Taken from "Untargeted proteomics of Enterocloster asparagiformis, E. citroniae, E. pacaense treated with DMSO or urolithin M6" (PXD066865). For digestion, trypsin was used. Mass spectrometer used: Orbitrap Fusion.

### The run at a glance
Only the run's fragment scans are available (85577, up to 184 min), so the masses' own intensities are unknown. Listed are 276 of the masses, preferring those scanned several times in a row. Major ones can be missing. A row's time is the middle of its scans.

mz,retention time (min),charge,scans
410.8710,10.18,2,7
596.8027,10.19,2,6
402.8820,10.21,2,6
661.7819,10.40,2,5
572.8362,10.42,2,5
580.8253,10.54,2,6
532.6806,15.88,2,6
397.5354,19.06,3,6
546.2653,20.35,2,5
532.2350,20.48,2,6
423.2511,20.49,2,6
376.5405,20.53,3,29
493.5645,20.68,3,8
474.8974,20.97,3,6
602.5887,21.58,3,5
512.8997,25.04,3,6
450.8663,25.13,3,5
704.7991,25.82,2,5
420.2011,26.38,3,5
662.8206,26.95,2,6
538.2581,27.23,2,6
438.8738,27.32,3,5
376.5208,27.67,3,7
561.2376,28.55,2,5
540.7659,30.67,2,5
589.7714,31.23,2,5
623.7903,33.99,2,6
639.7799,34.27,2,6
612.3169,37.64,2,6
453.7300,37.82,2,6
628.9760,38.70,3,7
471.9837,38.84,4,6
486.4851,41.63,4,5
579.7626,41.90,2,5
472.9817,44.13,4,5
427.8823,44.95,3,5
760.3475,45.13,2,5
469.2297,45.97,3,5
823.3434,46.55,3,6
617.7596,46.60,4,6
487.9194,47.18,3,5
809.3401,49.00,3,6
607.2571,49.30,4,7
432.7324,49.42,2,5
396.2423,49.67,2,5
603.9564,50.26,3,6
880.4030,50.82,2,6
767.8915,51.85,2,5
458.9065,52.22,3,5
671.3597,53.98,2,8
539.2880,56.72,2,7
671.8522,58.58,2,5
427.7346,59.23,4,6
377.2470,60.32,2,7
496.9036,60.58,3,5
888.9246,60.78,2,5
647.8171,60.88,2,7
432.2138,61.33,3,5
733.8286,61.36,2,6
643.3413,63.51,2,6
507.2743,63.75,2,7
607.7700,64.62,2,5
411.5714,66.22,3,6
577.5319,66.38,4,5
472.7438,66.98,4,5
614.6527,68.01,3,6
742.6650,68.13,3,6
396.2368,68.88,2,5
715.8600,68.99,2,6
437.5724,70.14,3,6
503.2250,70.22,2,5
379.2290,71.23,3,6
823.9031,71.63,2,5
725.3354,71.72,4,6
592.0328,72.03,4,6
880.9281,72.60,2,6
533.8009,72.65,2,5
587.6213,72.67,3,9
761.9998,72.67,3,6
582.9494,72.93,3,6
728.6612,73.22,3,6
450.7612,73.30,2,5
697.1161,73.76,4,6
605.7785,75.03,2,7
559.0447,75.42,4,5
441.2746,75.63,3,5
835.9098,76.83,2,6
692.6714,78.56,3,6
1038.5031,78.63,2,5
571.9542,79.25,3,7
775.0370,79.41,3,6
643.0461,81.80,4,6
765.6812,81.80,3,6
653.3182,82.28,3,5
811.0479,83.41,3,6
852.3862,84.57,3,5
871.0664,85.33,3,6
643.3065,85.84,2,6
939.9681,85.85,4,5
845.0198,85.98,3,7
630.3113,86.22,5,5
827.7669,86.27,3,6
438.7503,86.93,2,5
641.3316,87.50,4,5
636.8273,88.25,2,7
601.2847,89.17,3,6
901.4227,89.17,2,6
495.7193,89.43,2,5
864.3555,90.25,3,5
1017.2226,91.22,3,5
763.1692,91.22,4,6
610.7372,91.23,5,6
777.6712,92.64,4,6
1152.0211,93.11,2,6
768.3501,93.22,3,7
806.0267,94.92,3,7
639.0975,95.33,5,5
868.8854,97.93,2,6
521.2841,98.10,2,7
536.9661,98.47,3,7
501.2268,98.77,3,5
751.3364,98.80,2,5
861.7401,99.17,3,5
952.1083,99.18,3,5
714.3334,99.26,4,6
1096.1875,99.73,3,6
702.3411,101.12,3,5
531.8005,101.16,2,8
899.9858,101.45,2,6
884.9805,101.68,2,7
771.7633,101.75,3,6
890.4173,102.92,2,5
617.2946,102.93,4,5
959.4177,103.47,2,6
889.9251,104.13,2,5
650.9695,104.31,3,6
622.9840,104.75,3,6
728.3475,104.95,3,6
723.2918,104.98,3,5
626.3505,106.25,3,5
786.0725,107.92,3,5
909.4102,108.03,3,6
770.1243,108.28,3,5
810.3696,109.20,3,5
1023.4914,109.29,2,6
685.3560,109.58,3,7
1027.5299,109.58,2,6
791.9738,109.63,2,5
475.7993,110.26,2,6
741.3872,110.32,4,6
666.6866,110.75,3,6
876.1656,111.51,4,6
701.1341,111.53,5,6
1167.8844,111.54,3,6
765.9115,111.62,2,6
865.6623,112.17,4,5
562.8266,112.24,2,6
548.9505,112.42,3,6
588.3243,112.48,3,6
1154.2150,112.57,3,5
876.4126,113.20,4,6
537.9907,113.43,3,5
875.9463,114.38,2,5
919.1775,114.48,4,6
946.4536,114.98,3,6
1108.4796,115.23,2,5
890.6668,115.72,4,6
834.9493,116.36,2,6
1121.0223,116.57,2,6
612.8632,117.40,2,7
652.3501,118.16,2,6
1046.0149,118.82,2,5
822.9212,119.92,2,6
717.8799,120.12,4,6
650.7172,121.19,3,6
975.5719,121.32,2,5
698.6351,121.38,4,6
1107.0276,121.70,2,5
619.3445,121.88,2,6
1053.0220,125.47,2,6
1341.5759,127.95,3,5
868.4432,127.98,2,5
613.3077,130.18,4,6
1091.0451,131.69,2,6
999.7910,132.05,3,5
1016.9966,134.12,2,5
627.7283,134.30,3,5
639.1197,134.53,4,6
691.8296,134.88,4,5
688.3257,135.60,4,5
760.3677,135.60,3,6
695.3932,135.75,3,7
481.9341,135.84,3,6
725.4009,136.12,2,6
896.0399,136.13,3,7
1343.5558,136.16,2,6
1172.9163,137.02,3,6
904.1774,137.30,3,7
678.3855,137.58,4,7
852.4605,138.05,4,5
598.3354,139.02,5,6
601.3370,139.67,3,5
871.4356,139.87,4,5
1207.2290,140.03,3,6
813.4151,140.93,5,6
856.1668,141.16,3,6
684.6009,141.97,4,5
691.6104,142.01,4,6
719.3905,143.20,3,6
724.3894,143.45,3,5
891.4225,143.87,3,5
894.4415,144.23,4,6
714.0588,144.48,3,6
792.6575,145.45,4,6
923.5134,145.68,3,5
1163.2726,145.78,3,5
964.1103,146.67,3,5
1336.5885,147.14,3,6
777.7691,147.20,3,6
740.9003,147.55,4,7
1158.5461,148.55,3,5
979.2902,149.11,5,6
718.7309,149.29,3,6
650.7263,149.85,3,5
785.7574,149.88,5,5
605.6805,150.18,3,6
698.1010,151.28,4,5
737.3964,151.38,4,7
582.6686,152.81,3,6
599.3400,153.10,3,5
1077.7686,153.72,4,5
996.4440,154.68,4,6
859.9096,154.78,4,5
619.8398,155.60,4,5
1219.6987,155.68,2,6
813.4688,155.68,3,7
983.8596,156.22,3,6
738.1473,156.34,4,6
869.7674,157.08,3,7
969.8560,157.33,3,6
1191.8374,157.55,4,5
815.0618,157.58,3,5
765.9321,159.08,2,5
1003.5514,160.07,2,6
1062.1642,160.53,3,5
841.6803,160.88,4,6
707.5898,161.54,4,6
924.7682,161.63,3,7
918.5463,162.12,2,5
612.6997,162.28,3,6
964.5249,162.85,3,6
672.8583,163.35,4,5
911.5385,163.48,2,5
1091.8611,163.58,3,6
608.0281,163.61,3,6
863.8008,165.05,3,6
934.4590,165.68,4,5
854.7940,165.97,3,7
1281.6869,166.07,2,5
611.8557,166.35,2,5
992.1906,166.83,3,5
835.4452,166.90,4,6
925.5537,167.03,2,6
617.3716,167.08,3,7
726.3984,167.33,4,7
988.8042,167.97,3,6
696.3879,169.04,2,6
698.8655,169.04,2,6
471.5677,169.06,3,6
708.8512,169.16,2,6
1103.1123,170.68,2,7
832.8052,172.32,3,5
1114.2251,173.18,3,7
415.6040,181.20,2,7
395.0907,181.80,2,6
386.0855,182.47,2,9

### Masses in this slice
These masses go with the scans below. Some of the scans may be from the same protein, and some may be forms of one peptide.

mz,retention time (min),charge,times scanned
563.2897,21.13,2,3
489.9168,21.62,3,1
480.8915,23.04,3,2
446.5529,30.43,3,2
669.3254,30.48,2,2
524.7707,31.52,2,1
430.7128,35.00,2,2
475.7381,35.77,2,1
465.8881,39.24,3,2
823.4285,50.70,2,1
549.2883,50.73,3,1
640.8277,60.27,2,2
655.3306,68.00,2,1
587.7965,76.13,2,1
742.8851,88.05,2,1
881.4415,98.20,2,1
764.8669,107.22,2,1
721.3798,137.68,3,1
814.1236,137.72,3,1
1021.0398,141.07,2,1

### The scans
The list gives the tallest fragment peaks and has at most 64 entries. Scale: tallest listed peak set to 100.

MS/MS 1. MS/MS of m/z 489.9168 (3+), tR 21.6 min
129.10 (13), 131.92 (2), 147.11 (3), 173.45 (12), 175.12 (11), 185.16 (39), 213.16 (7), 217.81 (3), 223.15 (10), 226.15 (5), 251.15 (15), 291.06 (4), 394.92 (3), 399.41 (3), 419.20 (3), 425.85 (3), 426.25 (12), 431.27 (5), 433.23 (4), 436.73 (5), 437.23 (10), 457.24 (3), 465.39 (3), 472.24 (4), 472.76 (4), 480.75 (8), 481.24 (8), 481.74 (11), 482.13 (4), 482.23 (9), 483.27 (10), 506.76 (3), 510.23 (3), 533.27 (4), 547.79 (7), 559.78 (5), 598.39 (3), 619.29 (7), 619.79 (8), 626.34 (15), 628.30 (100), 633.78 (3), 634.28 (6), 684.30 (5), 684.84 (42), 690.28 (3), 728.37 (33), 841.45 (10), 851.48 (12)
Assignments:
175.12: y1+
626.34: y4+
851.48: y6+
426.25: y6++
483.27: y7++
547.79: y8++
628.30: y9++
419.20: y9+++
684.84: y10++
213.16: b2+
619.29: y9-H2O++
619.79: y9-NH3++
185.16: a2+
226.15: int. PK
291.06: int. C[+58.0055]E
Putative peptide: VIC[+58.0055]ENPKHK[+58.0055]QR, doubtful, 30%
Protein: Large ribosomal subunit protein bL36 (rpmJ, A0AA41K4L5, Enterocloster citroniae), if the peptide is right

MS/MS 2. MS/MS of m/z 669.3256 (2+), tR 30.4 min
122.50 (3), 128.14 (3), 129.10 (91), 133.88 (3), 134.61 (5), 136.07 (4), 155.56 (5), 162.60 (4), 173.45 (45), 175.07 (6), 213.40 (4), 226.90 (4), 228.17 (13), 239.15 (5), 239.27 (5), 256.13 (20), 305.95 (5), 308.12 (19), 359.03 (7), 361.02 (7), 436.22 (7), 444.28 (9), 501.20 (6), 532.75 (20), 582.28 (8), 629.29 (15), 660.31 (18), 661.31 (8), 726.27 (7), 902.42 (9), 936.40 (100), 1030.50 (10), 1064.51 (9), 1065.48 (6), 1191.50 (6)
Assignments:
308.12: y2+
436.22: y3+
726.27: y5+
936.40: y7+
1064.51: y8+
532.75: y8++
582.28: y9++
175.07: b2+
902.42: b8+
1030.50: b9+
129.10: y1-H2O+
256.13: b3-H2O+
660.31: p-H2O++
228.17: int. VK
629.29: int. PIC[+58.0055]EK
Putative peptide: SSVKPIC[+58.0055]EKC[+58.0055]K, fairly confident, 90%
Protein: Large ribosomal subunit protein bL36 (rpmJ, A0AA41K4L5, Enterocloster citroniae)

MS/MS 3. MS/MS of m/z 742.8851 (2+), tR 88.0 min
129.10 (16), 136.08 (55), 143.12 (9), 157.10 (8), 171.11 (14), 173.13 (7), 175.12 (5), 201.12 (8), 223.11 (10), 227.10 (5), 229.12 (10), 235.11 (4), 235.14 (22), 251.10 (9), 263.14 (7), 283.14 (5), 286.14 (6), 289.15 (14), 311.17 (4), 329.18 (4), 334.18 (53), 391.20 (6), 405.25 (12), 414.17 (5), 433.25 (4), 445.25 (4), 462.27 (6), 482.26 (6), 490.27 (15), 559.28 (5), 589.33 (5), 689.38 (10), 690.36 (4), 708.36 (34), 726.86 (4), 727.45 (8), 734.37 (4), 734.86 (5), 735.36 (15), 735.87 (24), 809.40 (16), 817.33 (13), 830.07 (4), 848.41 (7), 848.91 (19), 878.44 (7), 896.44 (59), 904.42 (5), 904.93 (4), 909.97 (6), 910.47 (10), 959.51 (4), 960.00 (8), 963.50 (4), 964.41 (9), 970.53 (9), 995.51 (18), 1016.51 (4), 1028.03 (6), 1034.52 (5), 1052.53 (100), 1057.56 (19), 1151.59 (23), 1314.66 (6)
Assignments:
482.26: y4+
708.36: y6+
809.40: y7+
896.44: y8+
995.51: y9+
1052.53: y10+
1151.59: y11+
1314.66: y12+
171.11: b2+
334.18: b3+
433.25: b4+
490.27: b5+
589.33: b6+
129.10: y1-H2O+
690.36: y6-H2O+
1034.52: y10-H2O+
143.12: a2+
405.25: a4+
462.27: a5+
734.37: p-NH3++
157.10: int. VG
227.10: int. PE
235.11: int. AY
235.14: int. YV-CO
263.14: int. YV
286.14: int. STP
391.20: int. AYVG
136.08: Imm-Y
Putative peptide: VAYVGVSTPESFTK, confident, 99%
Protein: Bifunctional metallophosphatase/5'-nucleotidase (GPL26_15055, A0AA41FGK1, Enterocloster citroniae)

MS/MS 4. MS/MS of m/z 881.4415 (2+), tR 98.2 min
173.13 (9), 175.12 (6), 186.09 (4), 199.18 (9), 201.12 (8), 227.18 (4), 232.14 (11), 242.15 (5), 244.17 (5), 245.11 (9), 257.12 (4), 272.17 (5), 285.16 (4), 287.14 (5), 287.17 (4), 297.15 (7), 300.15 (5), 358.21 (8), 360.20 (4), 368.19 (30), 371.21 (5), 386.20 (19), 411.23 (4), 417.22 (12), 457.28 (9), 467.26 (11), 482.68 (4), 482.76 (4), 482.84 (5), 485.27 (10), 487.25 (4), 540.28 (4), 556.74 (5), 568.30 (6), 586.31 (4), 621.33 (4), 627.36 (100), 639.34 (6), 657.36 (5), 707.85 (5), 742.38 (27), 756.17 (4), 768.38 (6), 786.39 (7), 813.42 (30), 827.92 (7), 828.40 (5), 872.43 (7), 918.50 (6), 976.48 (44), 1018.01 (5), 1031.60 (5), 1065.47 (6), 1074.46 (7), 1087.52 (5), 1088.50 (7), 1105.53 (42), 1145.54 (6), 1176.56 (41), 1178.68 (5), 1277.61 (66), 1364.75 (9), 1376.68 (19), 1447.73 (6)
Assignments:
175.12: y1+
232.14: y2+
360.20: y3+
417.22: y4+
627.36: y6+
742.38: y7+
813.42: y8+
976.48: y9+
1105.53: y10+
1176.56: y11+
1277.61: y12+
1376.68: y13+
201.12: b2+
386.20: b5+
485.27: b6+
657.36: b8+
786.39: b9+
1087.52: y10-H2O+
1088.50: y10-NH3+
297.15: b4-H2O+
368.19: b5-H2O+
467.26: b6-H2O+
568.30: b7-H2O+
639.34: b8-H2O+
768.38: b9-H2O+
173.13: a2+
358.21: a5+
457.28: a6+
872.43: p-H2O++
186.09: int. GQ
285.16: int. GGAV
Putative peptide: SLGGAVTAEYADPLGQGR, confident, 99%
Protein: Bifunctional metallophosphatase/5'-nucleotidase (GPL26_15055, A0AA41FGK1, Enterocloster citroniae)

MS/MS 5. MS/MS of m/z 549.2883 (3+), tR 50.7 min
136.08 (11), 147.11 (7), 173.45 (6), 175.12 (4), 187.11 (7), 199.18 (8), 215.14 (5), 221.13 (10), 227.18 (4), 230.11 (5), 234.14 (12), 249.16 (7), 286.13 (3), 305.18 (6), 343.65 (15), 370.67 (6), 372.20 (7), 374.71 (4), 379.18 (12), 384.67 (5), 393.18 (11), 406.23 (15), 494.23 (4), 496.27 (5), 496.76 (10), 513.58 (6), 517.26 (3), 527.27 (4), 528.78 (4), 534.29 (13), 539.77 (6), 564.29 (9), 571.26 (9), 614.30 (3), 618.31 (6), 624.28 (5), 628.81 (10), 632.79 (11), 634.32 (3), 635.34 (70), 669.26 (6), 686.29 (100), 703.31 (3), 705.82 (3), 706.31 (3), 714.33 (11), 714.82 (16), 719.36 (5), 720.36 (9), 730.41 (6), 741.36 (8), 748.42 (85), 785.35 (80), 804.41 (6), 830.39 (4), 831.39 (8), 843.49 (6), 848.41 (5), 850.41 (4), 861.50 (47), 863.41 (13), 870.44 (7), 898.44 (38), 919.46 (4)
Assignments:
147.11: y1+
305.18: y3+
406.23: y4+
534.29: y5+
635.34: y6+
748.42: y7+
374.71: y7++
861.50: y8+
571.26: b5+
286.13: b5++
686.29: b6+
343.65: b6++
785.35: b7+
393.18: b7++
898.44: b8+
517.26: y5-NH3+
618.31: y6-NH3+
730.41: y7-H2O+
843.49: y8-H2O+
669.26: b6-NH3+
384.67: b7-NH3++
741.36: b14-H2O++
870.44: a8+
199.18: int. II-CO
215.14: int. IT
227.18: int. II
230.11: int. TQ
Putative peptide: NRDGQDVIITQTGTK, confident, 99%
Protein: Bifunctional metallophosphatase/5'-nucleotidase (GPL26_15055, A0AA41FGK1, Enterocloster citroniae)

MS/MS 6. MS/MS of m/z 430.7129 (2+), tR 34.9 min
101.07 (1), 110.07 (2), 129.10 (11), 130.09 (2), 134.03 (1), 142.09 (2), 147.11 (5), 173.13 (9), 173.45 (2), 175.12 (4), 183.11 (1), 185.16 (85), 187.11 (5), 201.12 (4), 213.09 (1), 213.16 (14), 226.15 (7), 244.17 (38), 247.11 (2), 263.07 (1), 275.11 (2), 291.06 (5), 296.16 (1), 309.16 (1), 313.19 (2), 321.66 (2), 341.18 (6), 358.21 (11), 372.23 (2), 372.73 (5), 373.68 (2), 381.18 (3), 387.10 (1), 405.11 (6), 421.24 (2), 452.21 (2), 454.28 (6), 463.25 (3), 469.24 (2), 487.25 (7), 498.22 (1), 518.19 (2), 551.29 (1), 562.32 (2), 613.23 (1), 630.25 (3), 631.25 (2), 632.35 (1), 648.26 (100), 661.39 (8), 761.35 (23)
Assignments:
147.11: y1+
244.17: y2+
358.21: y3+
487.25: y4+
648.26: y5+
761.35: y6+
381.18: y6++
213.16: b2+
129.10: y1-H2O+
130.09: y1-NH3+
226.15: y2-H2O+
341.18: y3-NH3+
469.24: y4-H2O+
630.25: y5-H2O+
185.16: a2+
247.11: int. IC[+58.0055]-CO
263.07: int. C[+58.0055]E-CO
275.11: int. IC[+58.0055]
291.06: int. C[+58.0055]E
387.10: int. C[+58.0055]EN-H2O
405.11: int. C[+58.0055]EN
518.19: int. IC[+58.0055]EN
Putative peptide: VIC[+58.0055]ENPK, fairly confident, 90%
Protein: Large ribosomal subunit protein bL36 (rpmJ, A0AA41K4L5, Enterocloster citroniae)

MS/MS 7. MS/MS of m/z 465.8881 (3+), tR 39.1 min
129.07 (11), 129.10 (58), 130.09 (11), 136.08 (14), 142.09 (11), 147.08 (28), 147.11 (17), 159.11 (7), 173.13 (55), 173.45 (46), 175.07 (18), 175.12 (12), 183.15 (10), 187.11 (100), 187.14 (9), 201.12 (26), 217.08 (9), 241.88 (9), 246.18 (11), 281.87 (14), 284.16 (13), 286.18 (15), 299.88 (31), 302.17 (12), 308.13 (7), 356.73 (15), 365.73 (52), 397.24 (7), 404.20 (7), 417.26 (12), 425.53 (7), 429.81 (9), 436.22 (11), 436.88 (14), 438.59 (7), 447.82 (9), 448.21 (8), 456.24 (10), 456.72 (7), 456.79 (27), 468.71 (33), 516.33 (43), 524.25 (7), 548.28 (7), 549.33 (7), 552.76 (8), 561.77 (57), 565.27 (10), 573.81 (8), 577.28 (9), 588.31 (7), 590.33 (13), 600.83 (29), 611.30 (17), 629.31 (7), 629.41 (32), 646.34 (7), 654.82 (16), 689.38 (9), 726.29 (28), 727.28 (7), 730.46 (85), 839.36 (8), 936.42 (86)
Assignments:
147.11: y1+
308.13: y2+
436.22: y3+
565.27: y4+
726.29: y5+
839.36: y6+
936.42: y7+
468.71: y7++
561.77: y8++
611.30: y9++
654.82: y10++
436.88: y10+++
175.07: b2+
129.10: y1-H2O+
130.09: y1-NH3+
552.76: y8-H2O++
147.08: a2+
397.24: int. K[+58.0055]PI
Putative peptide: SSVK[+58.0055]PIC[+58.0055]EKC[+58.0055]K, tentative, 40%
Protein: Large ribosomal subunit protein bL36 (rpmJ, A0AA41K4L5, Enterocloster citroniae), if the peptide is right

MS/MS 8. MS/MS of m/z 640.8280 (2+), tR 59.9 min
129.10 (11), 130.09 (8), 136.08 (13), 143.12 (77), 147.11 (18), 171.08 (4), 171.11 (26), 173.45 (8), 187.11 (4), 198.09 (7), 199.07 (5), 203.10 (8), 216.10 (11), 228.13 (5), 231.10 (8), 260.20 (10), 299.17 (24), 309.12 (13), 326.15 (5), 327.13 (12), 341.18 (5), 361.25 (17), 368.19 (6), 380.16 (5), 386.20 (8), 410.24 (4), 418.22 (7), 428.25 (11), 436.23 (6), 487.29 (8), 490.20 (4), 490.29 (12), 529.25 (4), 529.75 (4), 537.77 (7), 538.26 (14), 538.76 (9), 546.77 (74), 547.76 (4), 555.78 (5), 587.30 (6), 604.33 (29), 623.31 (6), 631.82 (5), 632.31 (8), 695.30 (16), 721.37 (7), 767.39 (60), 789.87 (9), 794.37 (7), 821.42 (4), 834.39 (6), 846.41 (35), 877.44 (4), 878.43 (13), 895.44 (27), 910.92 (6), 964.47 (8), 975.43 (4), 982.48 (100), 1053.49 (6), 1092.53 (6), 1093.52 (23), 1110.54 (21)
Assignments:
147.11: y1+
260.20: y2+
361.25: y3+
490.29: y4+
604.33: y5+
767.39: y6+
895.44: y7+
982.48: y8+
1110.54: y9+
555.78: y9++
171.11: b2+
299.17: b3+
386.20: b4+
129.10: y1-H2O+
130.09: y1-NH3+
587.30: y5-NH3+
877.44: y7-H2O+
878.43: y7-NH3+
964.47: y8-H2O+
1092.53: y9-H2O+
1093.52: y9-NH3+
546.77: y9-H2O++
368.19: b4-H2O+
143.12: a2+
631.82: p-H2O++
632.31: p-NH3++
198.09: int. QS-H2O
203.10: int. ET-CO
216.10: int. QS
231.10: int. ET
136.08: Imm-Y
Putative peptide: GIQSQYNETLK, confident, 99%
Protein: Bifunctional metallophosphatase/5'-nucleotidase (GPL26_15055, A0AA41FGK1, Enterocloster citroniae)

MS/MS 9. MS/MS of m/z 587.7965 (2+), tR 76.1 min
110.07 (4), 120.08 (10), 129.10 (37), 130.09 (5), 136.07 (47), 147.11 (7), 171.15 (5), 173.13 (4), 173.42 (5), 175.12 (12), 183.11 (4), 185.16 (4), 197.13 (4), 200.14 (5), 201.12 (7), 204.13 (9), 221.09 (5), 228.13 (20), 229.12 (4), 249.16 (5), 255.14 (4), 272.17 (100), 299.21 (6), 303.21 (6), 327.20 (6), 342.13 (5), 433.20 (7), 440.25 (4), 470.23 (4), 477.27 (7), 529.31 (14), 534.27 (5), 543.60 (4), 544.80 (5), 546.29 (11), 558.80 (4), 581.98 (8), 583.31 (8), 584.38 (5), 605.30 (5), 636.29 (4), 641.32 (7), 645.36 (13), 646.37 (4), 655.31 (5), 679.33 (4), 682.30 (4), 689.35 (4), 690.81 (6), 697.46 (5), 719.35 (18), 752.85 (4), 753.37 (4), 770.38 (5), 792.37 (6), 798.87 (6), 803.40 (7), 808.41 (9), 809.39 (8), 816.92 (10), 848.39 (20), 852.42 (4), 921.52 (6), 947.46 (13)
Assignments:
175.12: y1+
272.17: y2+
534.27: y4+
605.30: y5+
719.35: y6+
848.39: y7+
947.46: y8+
228.13: b3+
327.20: b4+
641.32: b7+
255.14: y2-NH3+
770.38: b8-H2O+
200.14: a3+
299.21: a4+
120.08: Imm-F
Putative peptide: AGVVENAFDPR, confident, 99%
Protein: Oxidoreductase, NAD-binding domain protein (CLOSTASPAR_04420, C0D574, [Clostridium] asparagiforme)

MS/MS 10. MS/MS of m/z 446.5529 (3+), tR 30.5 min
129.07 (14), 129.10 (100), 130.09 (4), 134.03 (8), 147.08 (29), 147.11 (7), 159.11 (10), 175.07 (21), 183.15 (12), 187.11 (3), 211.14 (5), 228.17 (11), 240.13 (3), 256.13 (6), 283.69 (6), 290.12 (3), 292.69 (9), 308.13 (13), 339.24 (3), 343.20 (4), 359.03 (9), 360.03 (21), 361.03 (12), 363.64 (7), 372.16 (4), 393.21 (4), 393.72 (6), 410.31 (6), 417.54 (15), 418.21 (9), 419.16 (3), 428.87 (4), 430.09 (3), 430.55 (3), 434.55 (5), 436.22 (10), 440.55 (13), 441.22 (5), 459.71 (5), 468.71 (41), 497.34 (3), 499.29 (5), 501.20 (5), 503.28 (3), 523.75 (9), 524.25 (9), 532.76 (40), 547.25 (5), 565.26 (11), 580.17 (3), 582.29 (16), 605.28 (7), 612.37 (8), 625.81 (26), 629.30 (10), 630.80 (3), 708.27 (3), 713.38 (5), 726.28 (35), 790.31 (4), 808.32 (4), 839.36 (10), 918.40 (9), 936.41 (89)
Same neutral mass as scan 2, at another charge and at about the same time. Recurring here: scan 2's b2+, y2+, y3+, y5+, y7+, y8++ and y9++.
Assignments:
147.11: y1+
308.13: y2+
436.22: y3+
565.26: y4+
726.28: y5+
363.64: y5++
839.36: y6+
936.41: y7+
468.71: y7++
532.76: y8++
582.29: y9++
625.81: y10++
417.54: y10+++
175.07: b2+
499.29: b5+
612.37: b6+
129.10: y1-H2O+
130.09: y1-NH3+
290.12: y2-H2O+
418.21: y3-H2O+
547.25: y4-H2O+
708.27: y5-H2O+
918.40: y7-H2O+
459.71: y7-H2O++
523.75: y8-H2O++
524.25: y8-NH3++
256.13: b3-H2O+
147.08: a2+
440.55: p-H2O+++
159.11: int. SV-CO
183.15: int. PI-CO
187.11: int. SV
211.14: int. PI
228.17: int. VK
339.24: int. KPI
372.16: int. PIC[+58.0055]
419.16: int. C[+58.0055]EK
501.20: int. PIC[+58.0055]E
580.17: int. C[+58.0055]EKC[+58.0055]
629.30: int. PIC[+58.0055]EK
790.31: int. PIC[+58.0055]EKC[+58.0055]
Putative peptide: SSVKPIC[+58.0055]EKC[+58.0055]K, fairly confident, 90%
Protein: Large ribosomal subunit protein bL36 (rpmJ, A0AA41K4L5, Enterocloster citroniae)

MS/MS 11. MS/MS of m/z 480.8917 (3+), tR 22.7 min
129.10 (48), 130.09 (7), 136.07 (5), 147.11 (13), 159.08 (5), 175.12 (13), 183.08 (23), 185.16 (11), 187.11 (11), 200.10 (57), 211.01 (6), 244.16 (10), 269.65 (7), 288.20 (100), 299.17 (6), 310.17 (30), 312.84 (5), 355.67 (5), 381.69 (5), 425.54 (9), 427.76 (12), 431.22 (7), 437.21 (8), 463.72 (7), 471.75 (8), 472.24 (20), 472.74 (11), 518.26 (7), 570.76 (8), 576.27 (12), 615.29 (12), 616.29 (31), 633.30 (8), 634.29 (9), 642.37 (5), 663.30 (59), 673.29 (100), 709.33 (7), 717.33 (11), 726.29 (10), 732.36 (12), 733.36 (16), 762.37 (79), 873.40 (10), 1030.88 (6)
Assignments: no assignments
Putative peptide: no reliable match

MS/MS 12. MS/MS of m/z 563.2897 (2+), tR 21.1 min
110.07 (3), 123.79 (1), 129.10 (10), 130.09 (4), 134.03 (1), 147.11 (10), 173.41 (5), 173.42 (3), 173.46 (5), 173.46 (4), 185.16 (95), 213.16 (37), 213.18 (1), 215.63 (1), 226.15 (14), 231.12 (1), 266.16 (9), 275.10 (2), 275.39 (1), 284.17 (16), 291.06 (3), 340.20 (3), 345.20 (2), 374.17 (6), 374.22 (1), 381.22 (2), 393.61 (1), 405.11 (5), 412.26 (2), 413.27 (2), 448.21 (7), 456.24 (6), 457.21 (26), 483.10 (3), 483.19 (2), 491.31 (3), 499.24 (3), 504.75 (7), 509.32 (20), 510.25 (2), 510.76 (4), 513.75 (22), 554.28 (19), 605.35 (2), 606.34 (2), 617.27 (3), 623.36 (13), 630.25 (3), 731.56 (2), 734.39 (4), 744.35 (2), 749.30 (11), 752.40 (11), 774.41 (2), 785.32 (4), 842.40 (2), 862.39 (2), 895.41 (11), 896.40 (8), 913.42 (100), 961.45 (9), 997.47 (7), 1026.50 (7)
Compared with scan 6, this peptide measures about 265.15 Da heavier. Shared peaks include scan 6's b2+ and y1+. Moved by the same mass: that scan's y2+ to 509.32 (y4+ here), y3+ to 623.36 (y5+ here), y4+ to 752.40 (y6+ here), y5+ to 913.42 (y7+ here), y6+ to 1026.50 (y8+ here).
Assignments:
147.11: y1+
284.17: y2+
412.26: y3+
509.32: y4+
623.36: y5+
752.40: y6+
913.42: y7+
457.21: y7++
1026.50: y8+
513.75: y8++
213.16: b2+
374.17: b3+
842.40: b7+
129.10: y1-H2O+
130.09: y1-NH3+
266.16: y2-H2O+
491.31: y4-H2O+
606.34: y5-NH3+
734.39: y6-H2O+
895.41: y7-H2O+
896.40: y7-NH3+
448.21: y7-H2O++
504.75: y8-H2O++
961.45: b8-H2O+
185.16: a2+
554.28: p-H2O++
226.15: int. PK
275.10: int. IC[+58.0055]
291.06: int. C[+58.0055]E
340.20: int. NPK
405.11: int. C[+58.0055]EN
110.07: Imm-H
Putative peptide: VIC[+58.0055]ENPKHK, fairly confident, 90%
Protein: Large ribosomal subunit protein bL36 (rpmJ, A0AA41K4L5, Enterocloster citroniae)

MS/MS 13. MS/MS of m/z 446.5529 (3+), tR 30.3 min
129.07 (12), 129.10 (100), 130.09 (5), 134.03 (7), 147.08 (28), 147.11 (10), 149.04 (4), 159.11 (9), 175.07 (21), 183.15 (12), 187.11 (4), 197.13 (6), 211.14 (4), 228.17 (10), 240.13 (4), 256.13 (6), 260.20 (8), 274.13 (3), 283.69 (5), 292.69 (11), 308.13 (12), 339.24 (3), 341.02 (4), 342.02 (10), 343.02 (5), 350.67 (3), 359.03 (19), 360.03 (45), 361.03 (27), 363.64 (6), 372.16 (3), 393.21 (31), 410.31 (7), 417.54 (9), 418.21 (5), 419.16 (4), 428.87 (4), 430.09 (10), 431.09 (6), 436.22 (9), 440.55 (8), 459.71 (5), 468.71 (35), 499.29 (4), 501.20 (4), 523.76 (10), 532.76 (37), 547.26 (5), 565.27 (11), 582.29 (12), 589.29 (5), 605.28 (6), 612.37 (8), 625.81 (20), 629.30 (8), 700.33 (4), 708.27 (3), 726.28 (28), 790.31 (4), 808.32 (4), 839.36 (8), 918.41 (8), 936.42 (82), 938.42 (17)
Same precursor as scan 10 and at about the same time. The peaks in common include that scan's y5++, y6+, y7+, y7++, y8++, y9++, y10++ and y10+++.
Assignments:
147.11: y1+
308.13: y2+
436.22: y3+
565.27: y4+
726.28: y5+
363.64: y5++
839.36: y6+
936.42: y7+
468.71: y7++
532.76: y8++
582.29: y9++
625.81: y10++
417.54: y10+++
175.07: b2+
499.29: b5+
612.37: b6+
129.10: y1-H2O+
130.09: y1-NH3+
418.21: y3-H2O+
547.26: y4-H2O+
274.13: y4-H2O++
708.27: y5-H2O+
918.41: y7-H2O+
459.71: y7-H2O++
523.76: y8-H2O++
256.13: b3-H2O+
147.08: a2+
440.55: p-H2O+++
159.11: int. SV-CO
183.15: int. PI-CO
187.11: int. SV
211.14: int. PI
228.17: int. VK
339.24: int. KPI
372.16: int. PIC[+58.0055]
419.16: int. C[+58.0055]EK
501.20: int. PIC[+58.0055]E
629.30: int. PIC[+58.0055]EK
790.31: int. PIC[+58.0055]EKC[+58.0055]
Putative peptide: SSVKPIC[+58.0055]EKC[+58.0055]K, fairly confident, 90%
Protein: Large ribosomal subunit protein bL36 (rpmJ, A0AA41K4L5, Enterocloster citroniae)

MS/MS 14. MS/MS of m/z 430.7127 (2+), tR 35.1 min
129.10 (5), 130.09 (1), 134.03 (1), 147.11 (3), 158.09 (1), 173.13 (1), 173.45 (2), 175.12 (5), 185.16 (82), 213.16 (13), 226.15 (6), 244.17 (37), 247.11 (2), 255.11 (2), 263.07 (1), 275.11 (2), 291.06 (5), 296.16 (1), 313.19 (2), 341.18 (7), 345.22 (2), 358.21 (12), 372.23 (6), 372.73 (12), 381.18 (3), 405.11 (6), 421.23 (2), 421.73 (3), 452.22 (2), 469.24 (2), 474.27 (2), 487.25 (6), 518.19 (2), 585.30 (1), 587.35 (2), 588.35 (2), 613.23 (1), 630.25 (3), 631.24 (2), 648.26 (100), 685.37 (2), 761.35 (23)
The same precursor as scan 6 and at about the same time. Shared peaks include scan 6's b2+, y1+, y2+, y3+, y4+, y5+, y6+ and y6++.
Assignments:
147.11: y1+
244.17: y2+
358.21: y3+
487.25: y4+
648.26: y5+
761.35: y6+
381.18: y6++
213.16: b2+
129.10: y1-H2O+
130.09: y1-NH3+
226.15: y2-H2O+
341.18: y3-NH3+
469.24: y4-H2O+
630.25: y5-H2O+
631.24: y5-NH3+
185.16: a2+
247.11: int. IC[+58.0055]-CO
263.07: int. C[+58.0055]E-CO
275.11: int. IC[+58.0055]
291.06: int. C[+58.0055]E
405.11: int. C[+58.0055]EN
518.19: int. IC[+58.0055]EN
Putative peptide: VIC[+58.0055]ENPK, fairly confident, 90%
Protein: Large ribosomal subunit protein bL36 (rpmJ, A0AA41K4L5, Enterocloster citroniae)

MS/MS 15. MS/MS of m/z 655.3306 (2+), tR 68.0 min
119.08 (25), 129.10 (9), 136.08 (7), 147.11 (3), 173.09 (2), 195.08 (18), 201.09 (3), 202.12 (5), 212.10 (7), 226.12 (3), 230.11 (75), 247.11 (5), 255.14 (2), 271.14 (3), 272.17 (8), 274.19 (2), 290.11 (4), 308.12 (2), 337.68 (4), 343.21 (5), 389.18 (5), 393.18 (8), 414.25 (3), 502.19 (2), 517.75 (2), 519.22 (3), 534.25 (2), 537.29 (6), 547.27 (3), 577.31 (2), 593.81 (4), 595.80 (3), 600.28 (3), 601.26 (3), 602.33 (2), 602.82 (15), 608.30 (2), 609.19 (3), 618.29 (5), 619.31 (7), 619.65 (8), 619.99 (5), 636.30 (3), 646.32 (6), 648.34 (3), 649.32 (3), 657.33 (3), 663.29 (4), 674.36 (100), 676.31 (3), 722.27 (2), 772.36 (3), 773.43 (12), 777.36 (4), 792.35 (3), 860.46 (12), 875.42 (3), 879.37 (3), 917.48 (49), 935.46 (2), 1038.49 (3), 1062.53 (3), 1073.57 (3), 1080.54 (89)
Assignments:
272.17: y2+
343.21: y3+
414.25: y4+
577.31: y5+
674.36: y6+
337.68: y6++
773.43: y7+
860.46: y8+
917.48: y9+
1080.54: y10+
230.11: b2+
393.18: b3+
636.30: b6+
1038.49: b10+
255.14: y2-NH3+
657.33: y6-NH3+
1062.53: y10-H2O+
595.80: y11-H2O++
212.10: b2-H2O+
519.22: b5-H2O+
618.29: b6-H2O+
202.12: a2+
608.30: a6+
646.32: p-H2O++
290.11: int. YGS-H2O
308.12: int. YGS
136.08: Imm-Y
Putative peptide: TQYGSVPYAAPR, confident, 99%
Protein: Ferrous iron transport protein B (feoB, C0D8W6, [Clostridium] asparagiforme)

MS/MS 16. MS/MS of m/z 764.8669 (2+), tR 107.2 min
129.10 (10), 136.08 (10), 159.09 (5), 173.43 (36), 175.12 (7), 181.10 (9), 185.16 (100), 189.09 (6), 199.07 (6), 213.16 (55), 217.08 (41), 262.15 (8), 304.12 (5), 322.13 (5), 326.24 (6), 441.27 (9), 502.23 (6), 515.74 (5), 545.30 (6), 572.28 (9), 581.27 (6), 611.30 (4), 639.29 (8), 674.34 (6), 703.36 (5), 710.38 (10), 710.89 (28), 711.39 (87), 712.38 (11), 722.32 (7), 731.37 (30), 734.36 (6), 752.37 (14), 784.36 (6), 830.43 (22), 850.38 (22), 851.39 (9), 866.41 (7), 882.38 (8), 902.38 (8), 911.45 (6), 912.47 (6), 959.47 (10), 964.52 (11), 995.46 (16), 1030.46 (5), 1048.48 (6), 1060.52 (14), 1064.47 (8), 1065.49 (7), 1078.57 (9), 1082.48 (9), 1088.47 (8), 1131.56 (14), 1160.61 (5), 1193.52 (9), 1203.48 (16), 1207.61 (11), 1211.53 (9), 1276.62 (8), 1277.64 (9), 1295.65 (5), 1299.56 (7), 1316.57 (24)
Assignments:
322.13: y3+
902.38: y8+
1088.47: y9+
1203.48: y10+
1316.57: y11+
213.16: b2+
326.24: b3+
441.27: b4+
964.52: b8+
1078.57: b9+
1207.61: b10+
217.08: y2-H2O+
304.12: y3-H2O+
1299.56: y11-NH3+
1276.62: b11-H2O+
185.16: a2+
502.23: int. LDWS
159.09: Imm-W
Putative peptide: VILDWSHINESES, confident, 99%
Protein: L-threonine 3-dehydrogenase (tdh, C0D4F0, [Clostridium] asparagiforme)

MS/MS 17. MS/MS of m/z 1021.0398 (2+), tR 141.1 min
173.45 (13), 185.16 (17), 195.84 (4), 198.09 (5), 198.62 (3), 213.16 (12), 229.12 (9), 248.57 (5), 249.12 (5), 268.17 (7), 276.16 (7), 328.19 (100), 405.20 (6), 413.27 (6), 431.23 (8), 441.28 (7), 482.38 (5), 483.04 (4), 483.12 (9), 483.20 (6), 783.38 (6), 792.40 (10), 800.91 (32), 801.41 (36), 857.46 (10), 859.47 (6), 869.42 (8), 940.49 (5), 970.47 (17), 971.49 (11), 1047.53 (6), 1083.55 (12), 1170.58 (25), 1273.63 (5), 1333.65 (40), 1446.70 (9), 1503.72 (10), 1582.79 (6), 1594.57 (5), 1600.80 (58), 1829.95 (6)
Assignments:
276.16: y2+
405.20: y3+
869.42: y7+
970.47: y8+
1083.55: y9+
1170.58: y10+
1333.65: y11+
1600.80: y14+
800.91: y14++
857.46: y15++
213.16: b2+
328.19: b3+
441.28: b4+
1582.79: y14-H2O+
792.40: y14-NH3++
185.16: a2+
413.27: a4+
229.12: int. ID
268.17: int. LPG
801.41: y14++ M+1
Putative peptide: VIDLPGIYSLTSYTIEEK, confident, 99%
Protein: Ferrous iron transport protein B (feoB, C0D8W6, [Clostridium] asparagiforme)

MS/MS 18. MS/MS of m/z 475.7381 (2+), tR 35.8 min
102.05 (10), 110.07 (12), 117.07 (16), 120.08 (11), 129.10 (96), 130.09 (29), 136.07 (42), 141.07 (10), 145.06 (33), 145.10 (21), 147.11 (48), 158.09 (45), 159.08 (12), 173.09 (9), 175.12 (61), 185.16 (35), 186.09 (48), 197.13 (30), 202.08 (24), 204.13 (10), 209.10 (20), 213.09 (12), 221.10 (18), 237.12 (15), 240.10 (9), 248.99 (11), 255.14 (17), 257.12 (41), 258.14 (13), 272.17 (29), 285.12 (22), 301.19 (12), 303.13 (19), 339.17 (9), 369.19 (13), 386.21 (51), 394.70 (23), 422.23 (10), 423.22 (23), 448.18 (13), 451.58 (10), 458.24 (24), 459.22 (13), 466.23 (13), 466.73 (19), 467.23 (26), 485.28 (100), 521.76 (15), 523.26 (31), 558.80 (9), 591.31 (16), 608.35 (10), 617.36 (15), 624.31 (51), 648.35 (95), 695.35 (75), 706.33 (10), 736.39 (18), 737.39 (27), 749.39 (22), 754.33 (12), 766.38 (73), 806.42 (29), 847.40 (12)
Assignments:
175.12: y1+
272.17: y2+
386.21: y3+
485.28: y4+
648.35: y5+
749.39: y6+
806.42: y7+
145.06: b2+
202.08: b3+
303.13: b4+
158.09: y1-NH3+
255.14: y2-NH3+
369.19: y3-NH3+
394.70: y7-H2O++
423.22: y8-H2O++
285.12: b4-H2O+
448.18: b5-H2O+
117.07: a2+
466.73: p-H2O++
141.07: int. GT-H2O
159.08: int. GT
136.07: Imm-Y
Putative peptide: SGGTYVNPR, confident, 99%
Protein: Murein DD-endopeptidase MepM/ murein hydrolase activator NlpD (ABID13_000388, A0ABV2FRX7, Enterocloster citroniae)
Another precursor seems to contribute: NAAATGGSFR [z=2] - b2+ 186.09, b3+ 257.12, y5+ 523.26, y6+ 624.31, y7+ 695.35, y8+ 766.38

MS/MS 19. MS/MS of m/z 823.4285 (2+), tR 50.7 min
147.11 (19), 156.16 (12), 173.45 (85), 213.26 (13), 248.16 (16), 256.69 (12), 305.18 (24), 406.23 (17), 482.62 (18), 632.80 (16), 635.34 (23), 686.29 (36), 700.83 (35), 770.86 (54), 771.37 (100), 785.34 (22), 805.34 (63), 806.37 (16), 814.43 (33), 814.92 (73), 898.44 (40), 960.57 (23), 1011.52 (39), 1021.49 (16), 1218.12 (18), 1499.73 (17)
The same neutral mass as scan 5, at another charge and at about the same time. Recurring here: that scan's b6+, b8+, y1+, y3+, y4+ and y6+.
Assignments:
147.11: y1+
248.16: y2+
305.18: y3+
406.23: y4+
635.34: y6+
960.57: y9+
686.29: b6+
898.44: b8+
1011.52: b9+
1499.73: b14+
814.43: p-H2O++
814.92: p-NH3++
Putative peptide: NRDGQDVIITQTGTK, confident, 99%
Protein: Bifunctional metallophosphatase/5'-nucleotidase (GPL26_15055, A0AA41FGK1, Enterocloster citroniae)

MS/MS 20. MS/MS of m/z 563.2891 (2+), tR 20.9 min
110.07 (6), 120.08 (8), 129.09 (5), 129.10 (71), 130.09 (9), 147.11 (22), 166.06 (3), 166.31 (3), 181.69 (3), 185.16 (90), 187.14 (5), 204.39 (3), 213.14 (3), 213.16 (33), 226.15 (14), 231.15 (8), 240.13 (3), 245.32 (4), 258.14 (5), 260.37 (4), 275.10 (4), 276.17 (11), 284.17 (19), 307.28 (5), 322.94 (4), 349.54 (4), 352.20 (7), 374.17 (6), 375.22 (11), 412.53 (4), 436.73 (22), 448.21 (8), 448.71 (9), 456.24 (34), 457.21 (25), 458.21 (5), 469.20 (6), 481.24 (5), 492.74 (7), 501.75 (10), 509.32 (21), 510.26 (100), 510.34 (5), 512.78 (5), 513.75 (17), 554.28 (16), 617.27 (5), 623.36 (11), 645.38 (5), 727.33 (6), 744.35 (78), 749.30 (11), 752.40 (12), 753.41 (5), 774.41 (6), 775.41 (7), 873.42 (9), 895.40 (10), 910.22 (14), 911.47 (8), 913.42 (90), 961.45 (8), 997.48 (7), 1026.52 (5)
Same precursor as scan 12 and at about the same time. Recurring here: that scan's y1+, y2+, y4+, y5+, y6+, y7+, y7++ and y8++.
Assignments:
147.11: y1+
284.17: y2+
509.32: y4+
623.36: y5+
752.40: y6+
913.42: y7+
457.21: y7++
513.75: y8++
213.16: b2+
374.17: b3+
617.27: b5+
129.10: y1-H2O+
130.09: y1-NH3+
895.40: y7-H2O+
448.21: y7-H2O++
961.45: b8-H2O+
481.24: b8-H2O++
185.16: a2+
554.28: p-H2O++
226.15: int. PK
275.10: int. IC[+58.0055]
110.07: Imm-H
Putative peptide: VIC[+58.0055]ENPKHK, fairly confident, 90%
Protein: Large ribosomal subunit protein bL36 (rpmJ, A0AA41K4L5, Enterocloster citroniae)

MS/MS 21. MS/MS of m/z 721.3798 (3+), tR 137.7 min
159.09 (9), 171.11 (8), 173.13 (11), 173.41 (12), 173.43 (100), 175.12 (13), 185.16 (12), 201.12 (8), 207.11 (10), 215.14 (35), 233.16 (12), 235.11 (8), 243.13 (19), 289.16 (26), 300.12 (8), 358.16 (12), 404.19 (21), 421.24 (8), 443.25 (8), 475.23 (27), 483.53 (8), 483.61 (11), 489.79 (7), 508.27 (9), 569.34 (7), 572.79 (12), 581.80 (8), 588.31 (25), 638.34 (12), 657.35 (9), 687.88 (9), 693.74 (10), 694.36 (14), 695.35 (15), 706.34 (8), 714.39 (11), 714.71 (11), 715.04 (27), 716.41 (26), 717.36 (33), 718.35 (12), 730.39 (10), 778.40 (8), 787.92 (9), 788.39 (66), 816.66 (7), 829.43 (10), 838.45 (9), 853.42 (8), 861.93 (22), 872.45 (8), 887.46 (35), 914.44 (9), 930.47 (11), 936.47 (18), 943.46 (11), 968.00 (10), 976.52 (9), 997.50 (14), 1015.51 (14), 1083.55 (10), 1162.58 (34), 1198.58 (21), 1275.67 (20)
Assignments:
175.12: y1+
289.16: y3+
404.19: y4+
475.23: y5+
588.31: y6+
717.36: y7+
788.39: y8+
887.46: y9+
968.00: y18++
569.34: b5+
716.41: b6+
1015.51: b9+
508.27: b9++
1162.58: b10+
581.80: b10++
1275.67: b11+
638.34: b11++
687.88: b12++
787.92: b14++
997.50: b9-H2O+
572.79: b10-H2O++
714.39: b13-H2O++
171.11: int. VA
215.14: int. LE-CO
243.13: int. LE
300.12: int. PDS
Putative peptide: ARLEVFPDSFLVAELADGGR, confident, 99%
Protein: Acetyltransferase, GNAT family (CLOSTASPAR_04389, C0D543, [Clostridium] asparagiforme)

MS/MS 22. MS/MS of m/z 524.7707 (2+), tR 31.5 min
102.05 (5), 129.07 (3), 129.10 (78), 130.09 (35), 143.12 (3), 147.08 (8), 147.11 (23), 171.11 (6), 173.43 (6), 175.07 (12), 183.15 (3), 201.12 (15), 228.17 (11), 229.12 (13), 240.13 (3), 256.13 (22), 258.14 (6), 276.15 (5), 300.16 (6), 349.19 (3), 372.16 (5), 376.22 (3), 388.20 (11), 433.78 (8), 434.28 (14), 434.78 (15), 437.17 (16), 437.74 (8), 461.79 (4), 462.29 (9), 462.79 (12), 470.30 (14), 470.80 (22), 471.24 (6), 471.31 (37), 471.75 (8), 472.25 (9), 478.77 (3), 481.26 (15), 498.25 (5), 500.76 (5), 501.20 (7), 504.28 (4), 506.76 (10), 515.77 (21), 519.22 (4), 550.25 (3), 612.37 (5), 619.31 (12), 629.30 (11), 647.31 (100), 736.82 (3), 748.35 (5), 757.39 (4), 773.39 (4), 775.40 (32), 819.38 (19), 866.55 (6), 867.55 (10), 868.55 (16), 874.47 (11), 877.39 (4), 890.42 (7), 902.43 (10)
Compared with scan 2, this peptide measures about 289.11 Da lighter. Shared peaks include that scan's b2+ and b8+. Shifted by that mass, divided by the ion's charge: scan 2's y3+ to 147.11 (y1+ here), y8+ to 775.40 (y6+ here), y8++ to 388.20 (y6++ here), y9++ to 437.74 (y7++ here).
Assignments:
147.11: y1+
276.15: y2+
437.17: y3+
550.25: y4+
647.31: y5+
775.40: y6+
388.20: y6++
874.47: y7+
437.74: y7++
481.26: y8++
175.07: b2+
612.37: b6+
773.39: b7+
902.43: b8+
129.10: y1-H2O+
130.09: y1-NH3+
258.14: y2-H2O+
629.30: y5-H2O+
757.39: y6-H2O+
472.25: y8-H2O++
256.13: b3-H2O+
147.08: a2+
515.77: p-H2O++
228.17: int. VK
372.16: int. PIC[+58.0055]
501.20: int. PIC[+58.0055]E
102.05: Imm-E
Putative peptide: SSVKPIC[+58.0055]EK, fairly confident, 90%
Protein: Large ribosomal subunit protein bL36 (rpmJ, A0AA41K4L5, Enterocloster citroniae)

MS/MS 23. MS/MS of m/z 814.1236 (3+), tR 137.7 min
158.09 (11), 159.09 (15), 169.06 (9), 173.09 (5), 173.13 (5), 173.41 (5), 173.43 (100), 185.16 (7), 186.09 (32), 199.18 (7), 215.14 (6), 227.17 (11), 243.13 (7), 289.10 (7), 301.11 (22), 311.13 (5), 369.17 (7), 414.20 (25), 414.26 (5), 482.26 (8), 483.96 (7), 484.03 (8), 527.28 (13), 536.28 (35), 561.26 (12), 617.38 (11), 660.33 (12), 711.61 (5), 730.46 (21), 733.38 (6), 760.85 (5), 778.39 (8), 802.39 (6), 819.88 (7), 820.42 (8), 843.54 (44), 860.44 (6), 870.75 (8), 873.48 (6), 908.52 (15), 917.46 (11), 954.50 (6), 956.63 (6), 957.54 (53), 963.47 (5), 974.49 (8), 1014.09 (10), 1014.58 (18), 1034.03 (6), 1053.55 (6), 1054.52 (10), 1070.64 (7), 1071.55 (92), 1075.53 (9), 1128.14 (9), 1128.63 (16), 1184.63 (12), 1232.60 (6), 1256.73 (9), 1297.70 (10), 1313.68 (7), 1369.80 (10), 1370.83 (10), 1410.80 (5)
Assignments:
561.26: y5+
660.33: y6+
860.44: y8+
917.46: y9+
974.49: y10+
1071.55: y11+
536.28: y11++
1184.63: y12+
1297.70: y13+
1410.80: y14+
957.54: y19++
1014.09: y20++
1070.64: y21++
1128.14: y22++
186.09: b2+
301.11: b3+
414.20: b4+
527.28: b5+
1256.73: b12+
1369.80: b13+
1053.55: y11-H2O+
1054.52: y11-NH3+
169.06: b2-NH3+
158.09: a2+
199.18: int. LL-CO
227.17: int. LL
617.38: int. PVGLHL
Putative peptide: NADLLPVGLHLLIPGGSIVNENGK, confident, 99%
Protein: Bifunctional metallophosphatase/5'-nucleotidase (GPL26_15055, A0AA41FGK1, Enterocloster citroniae)

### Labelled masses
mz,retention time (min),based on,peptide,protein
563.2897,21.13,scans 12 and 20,VIC[+58.0055]ENPKHK,rpmJ
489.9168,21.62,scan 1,VIC[+58.0055]ENPKHK[+58.0055]QR (only a guess),"rpmJ, if the peptide is right"
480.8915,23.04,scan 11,unknown,-
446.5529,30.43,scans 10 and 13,SSVKPIC[+58.0055]EKC[+58.0055]K,rpmJ
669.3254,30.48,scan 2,SSVKPIC[+58.0055]EKC[+58.0055]K,rpmJ
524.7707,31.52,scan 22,SSVKPIC[+58.0055]EK,rpmJ
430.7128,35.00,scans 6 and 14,VIC[+58.0055]ENPK,rpmJ
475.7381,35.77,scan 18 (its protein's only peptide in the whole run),SGGTYVNPR,Murein DD-endopeptidase MepM/ murein hydrolase activator NlpD (A0ABV2FRX7) (rests on one peptide)
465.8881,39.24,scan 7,SSVK[+58.0055]PIC[+58.0055]EKC[+58.0055]K (only a guess),"rpmJ, if the peptide is right"
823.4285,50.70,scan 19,NRDGQDVIITQTGTK,Bifunctional metallophosphatase/5'-nucleotidase (A0AA41FGK1)
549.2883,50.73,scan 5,NRDGQDVIITQTGTK,Bifunctional metallophosphatase/5'-nucleotidase (A0AA41FGK1)
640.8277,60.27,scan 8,GIQSQYNETLK,Bifunctional metallophosphatase/5'-nucleotidase (A0AA41FGK1)
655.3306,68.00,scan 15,TQYGSVPYAAPR,feoB
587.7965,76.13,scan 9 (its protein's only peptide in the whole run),AGVVENAFDPR,"Oxidoreductase, NAD-binding domain protein (C0D574) (rests on one peptide)"
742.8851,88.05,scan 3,VAYVGVSTPESFTK,Bifunctional metallophosphatase/5'-nucleotidase (A0AA41FGK1)
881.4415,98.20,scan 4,SLGGAVTAEYADPLGQGR,Bifunctional metallophosphatase/5'-nucleotidase (A0AA41FGK1)
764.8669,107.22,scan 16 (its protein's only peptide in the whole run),VILDWSHINESES,tdh (rests on one peptide)
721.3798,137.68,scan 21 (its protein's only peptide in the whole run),ARLEVFPDSFLVAELADGGR,"Acetyltransferase, GNAT family (C0D543) (rests on one peptide)"
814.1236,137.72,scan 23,NADLLPVGLHLLIPGGSIVNENGK,Bifunctional metallophosphatase/5'-nucleotidase (A0AA41FGK1)
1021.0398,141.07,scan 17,VIDLPGIYSLTSYTIEEK,feoB

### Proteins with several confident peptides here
- Scans 2, 6, 10, 12, 13, 14, 20 and 22: 4 peptides of Large ribosomal subunit protein bL36 (rpmJ, A0AA41K4L5, Enterocloster citroniae). These scans cover residues 5-15 and 25-33 of its 37 residues. Scans 1 and 7 may belong here too.
- Scans 3, 4, 5, 8, 19 and 23: 5 peptides of Bifunctional metallophosphatase/5'-nucleotidase (GPL26_15055, A0AA41FGK1, Enterocloster citroniae). These scans cover residues 160-173, 264-278, 345-368, 380-390 and 588-605 of its 609 residues.
- Scans 15 and 17: 2 peptides of Ferrous iron transport protein B (feoB, C0D8W6, [Clostridium] asparagiforme). These scans cover residues 11-22 and 88-105 of its 697 residues.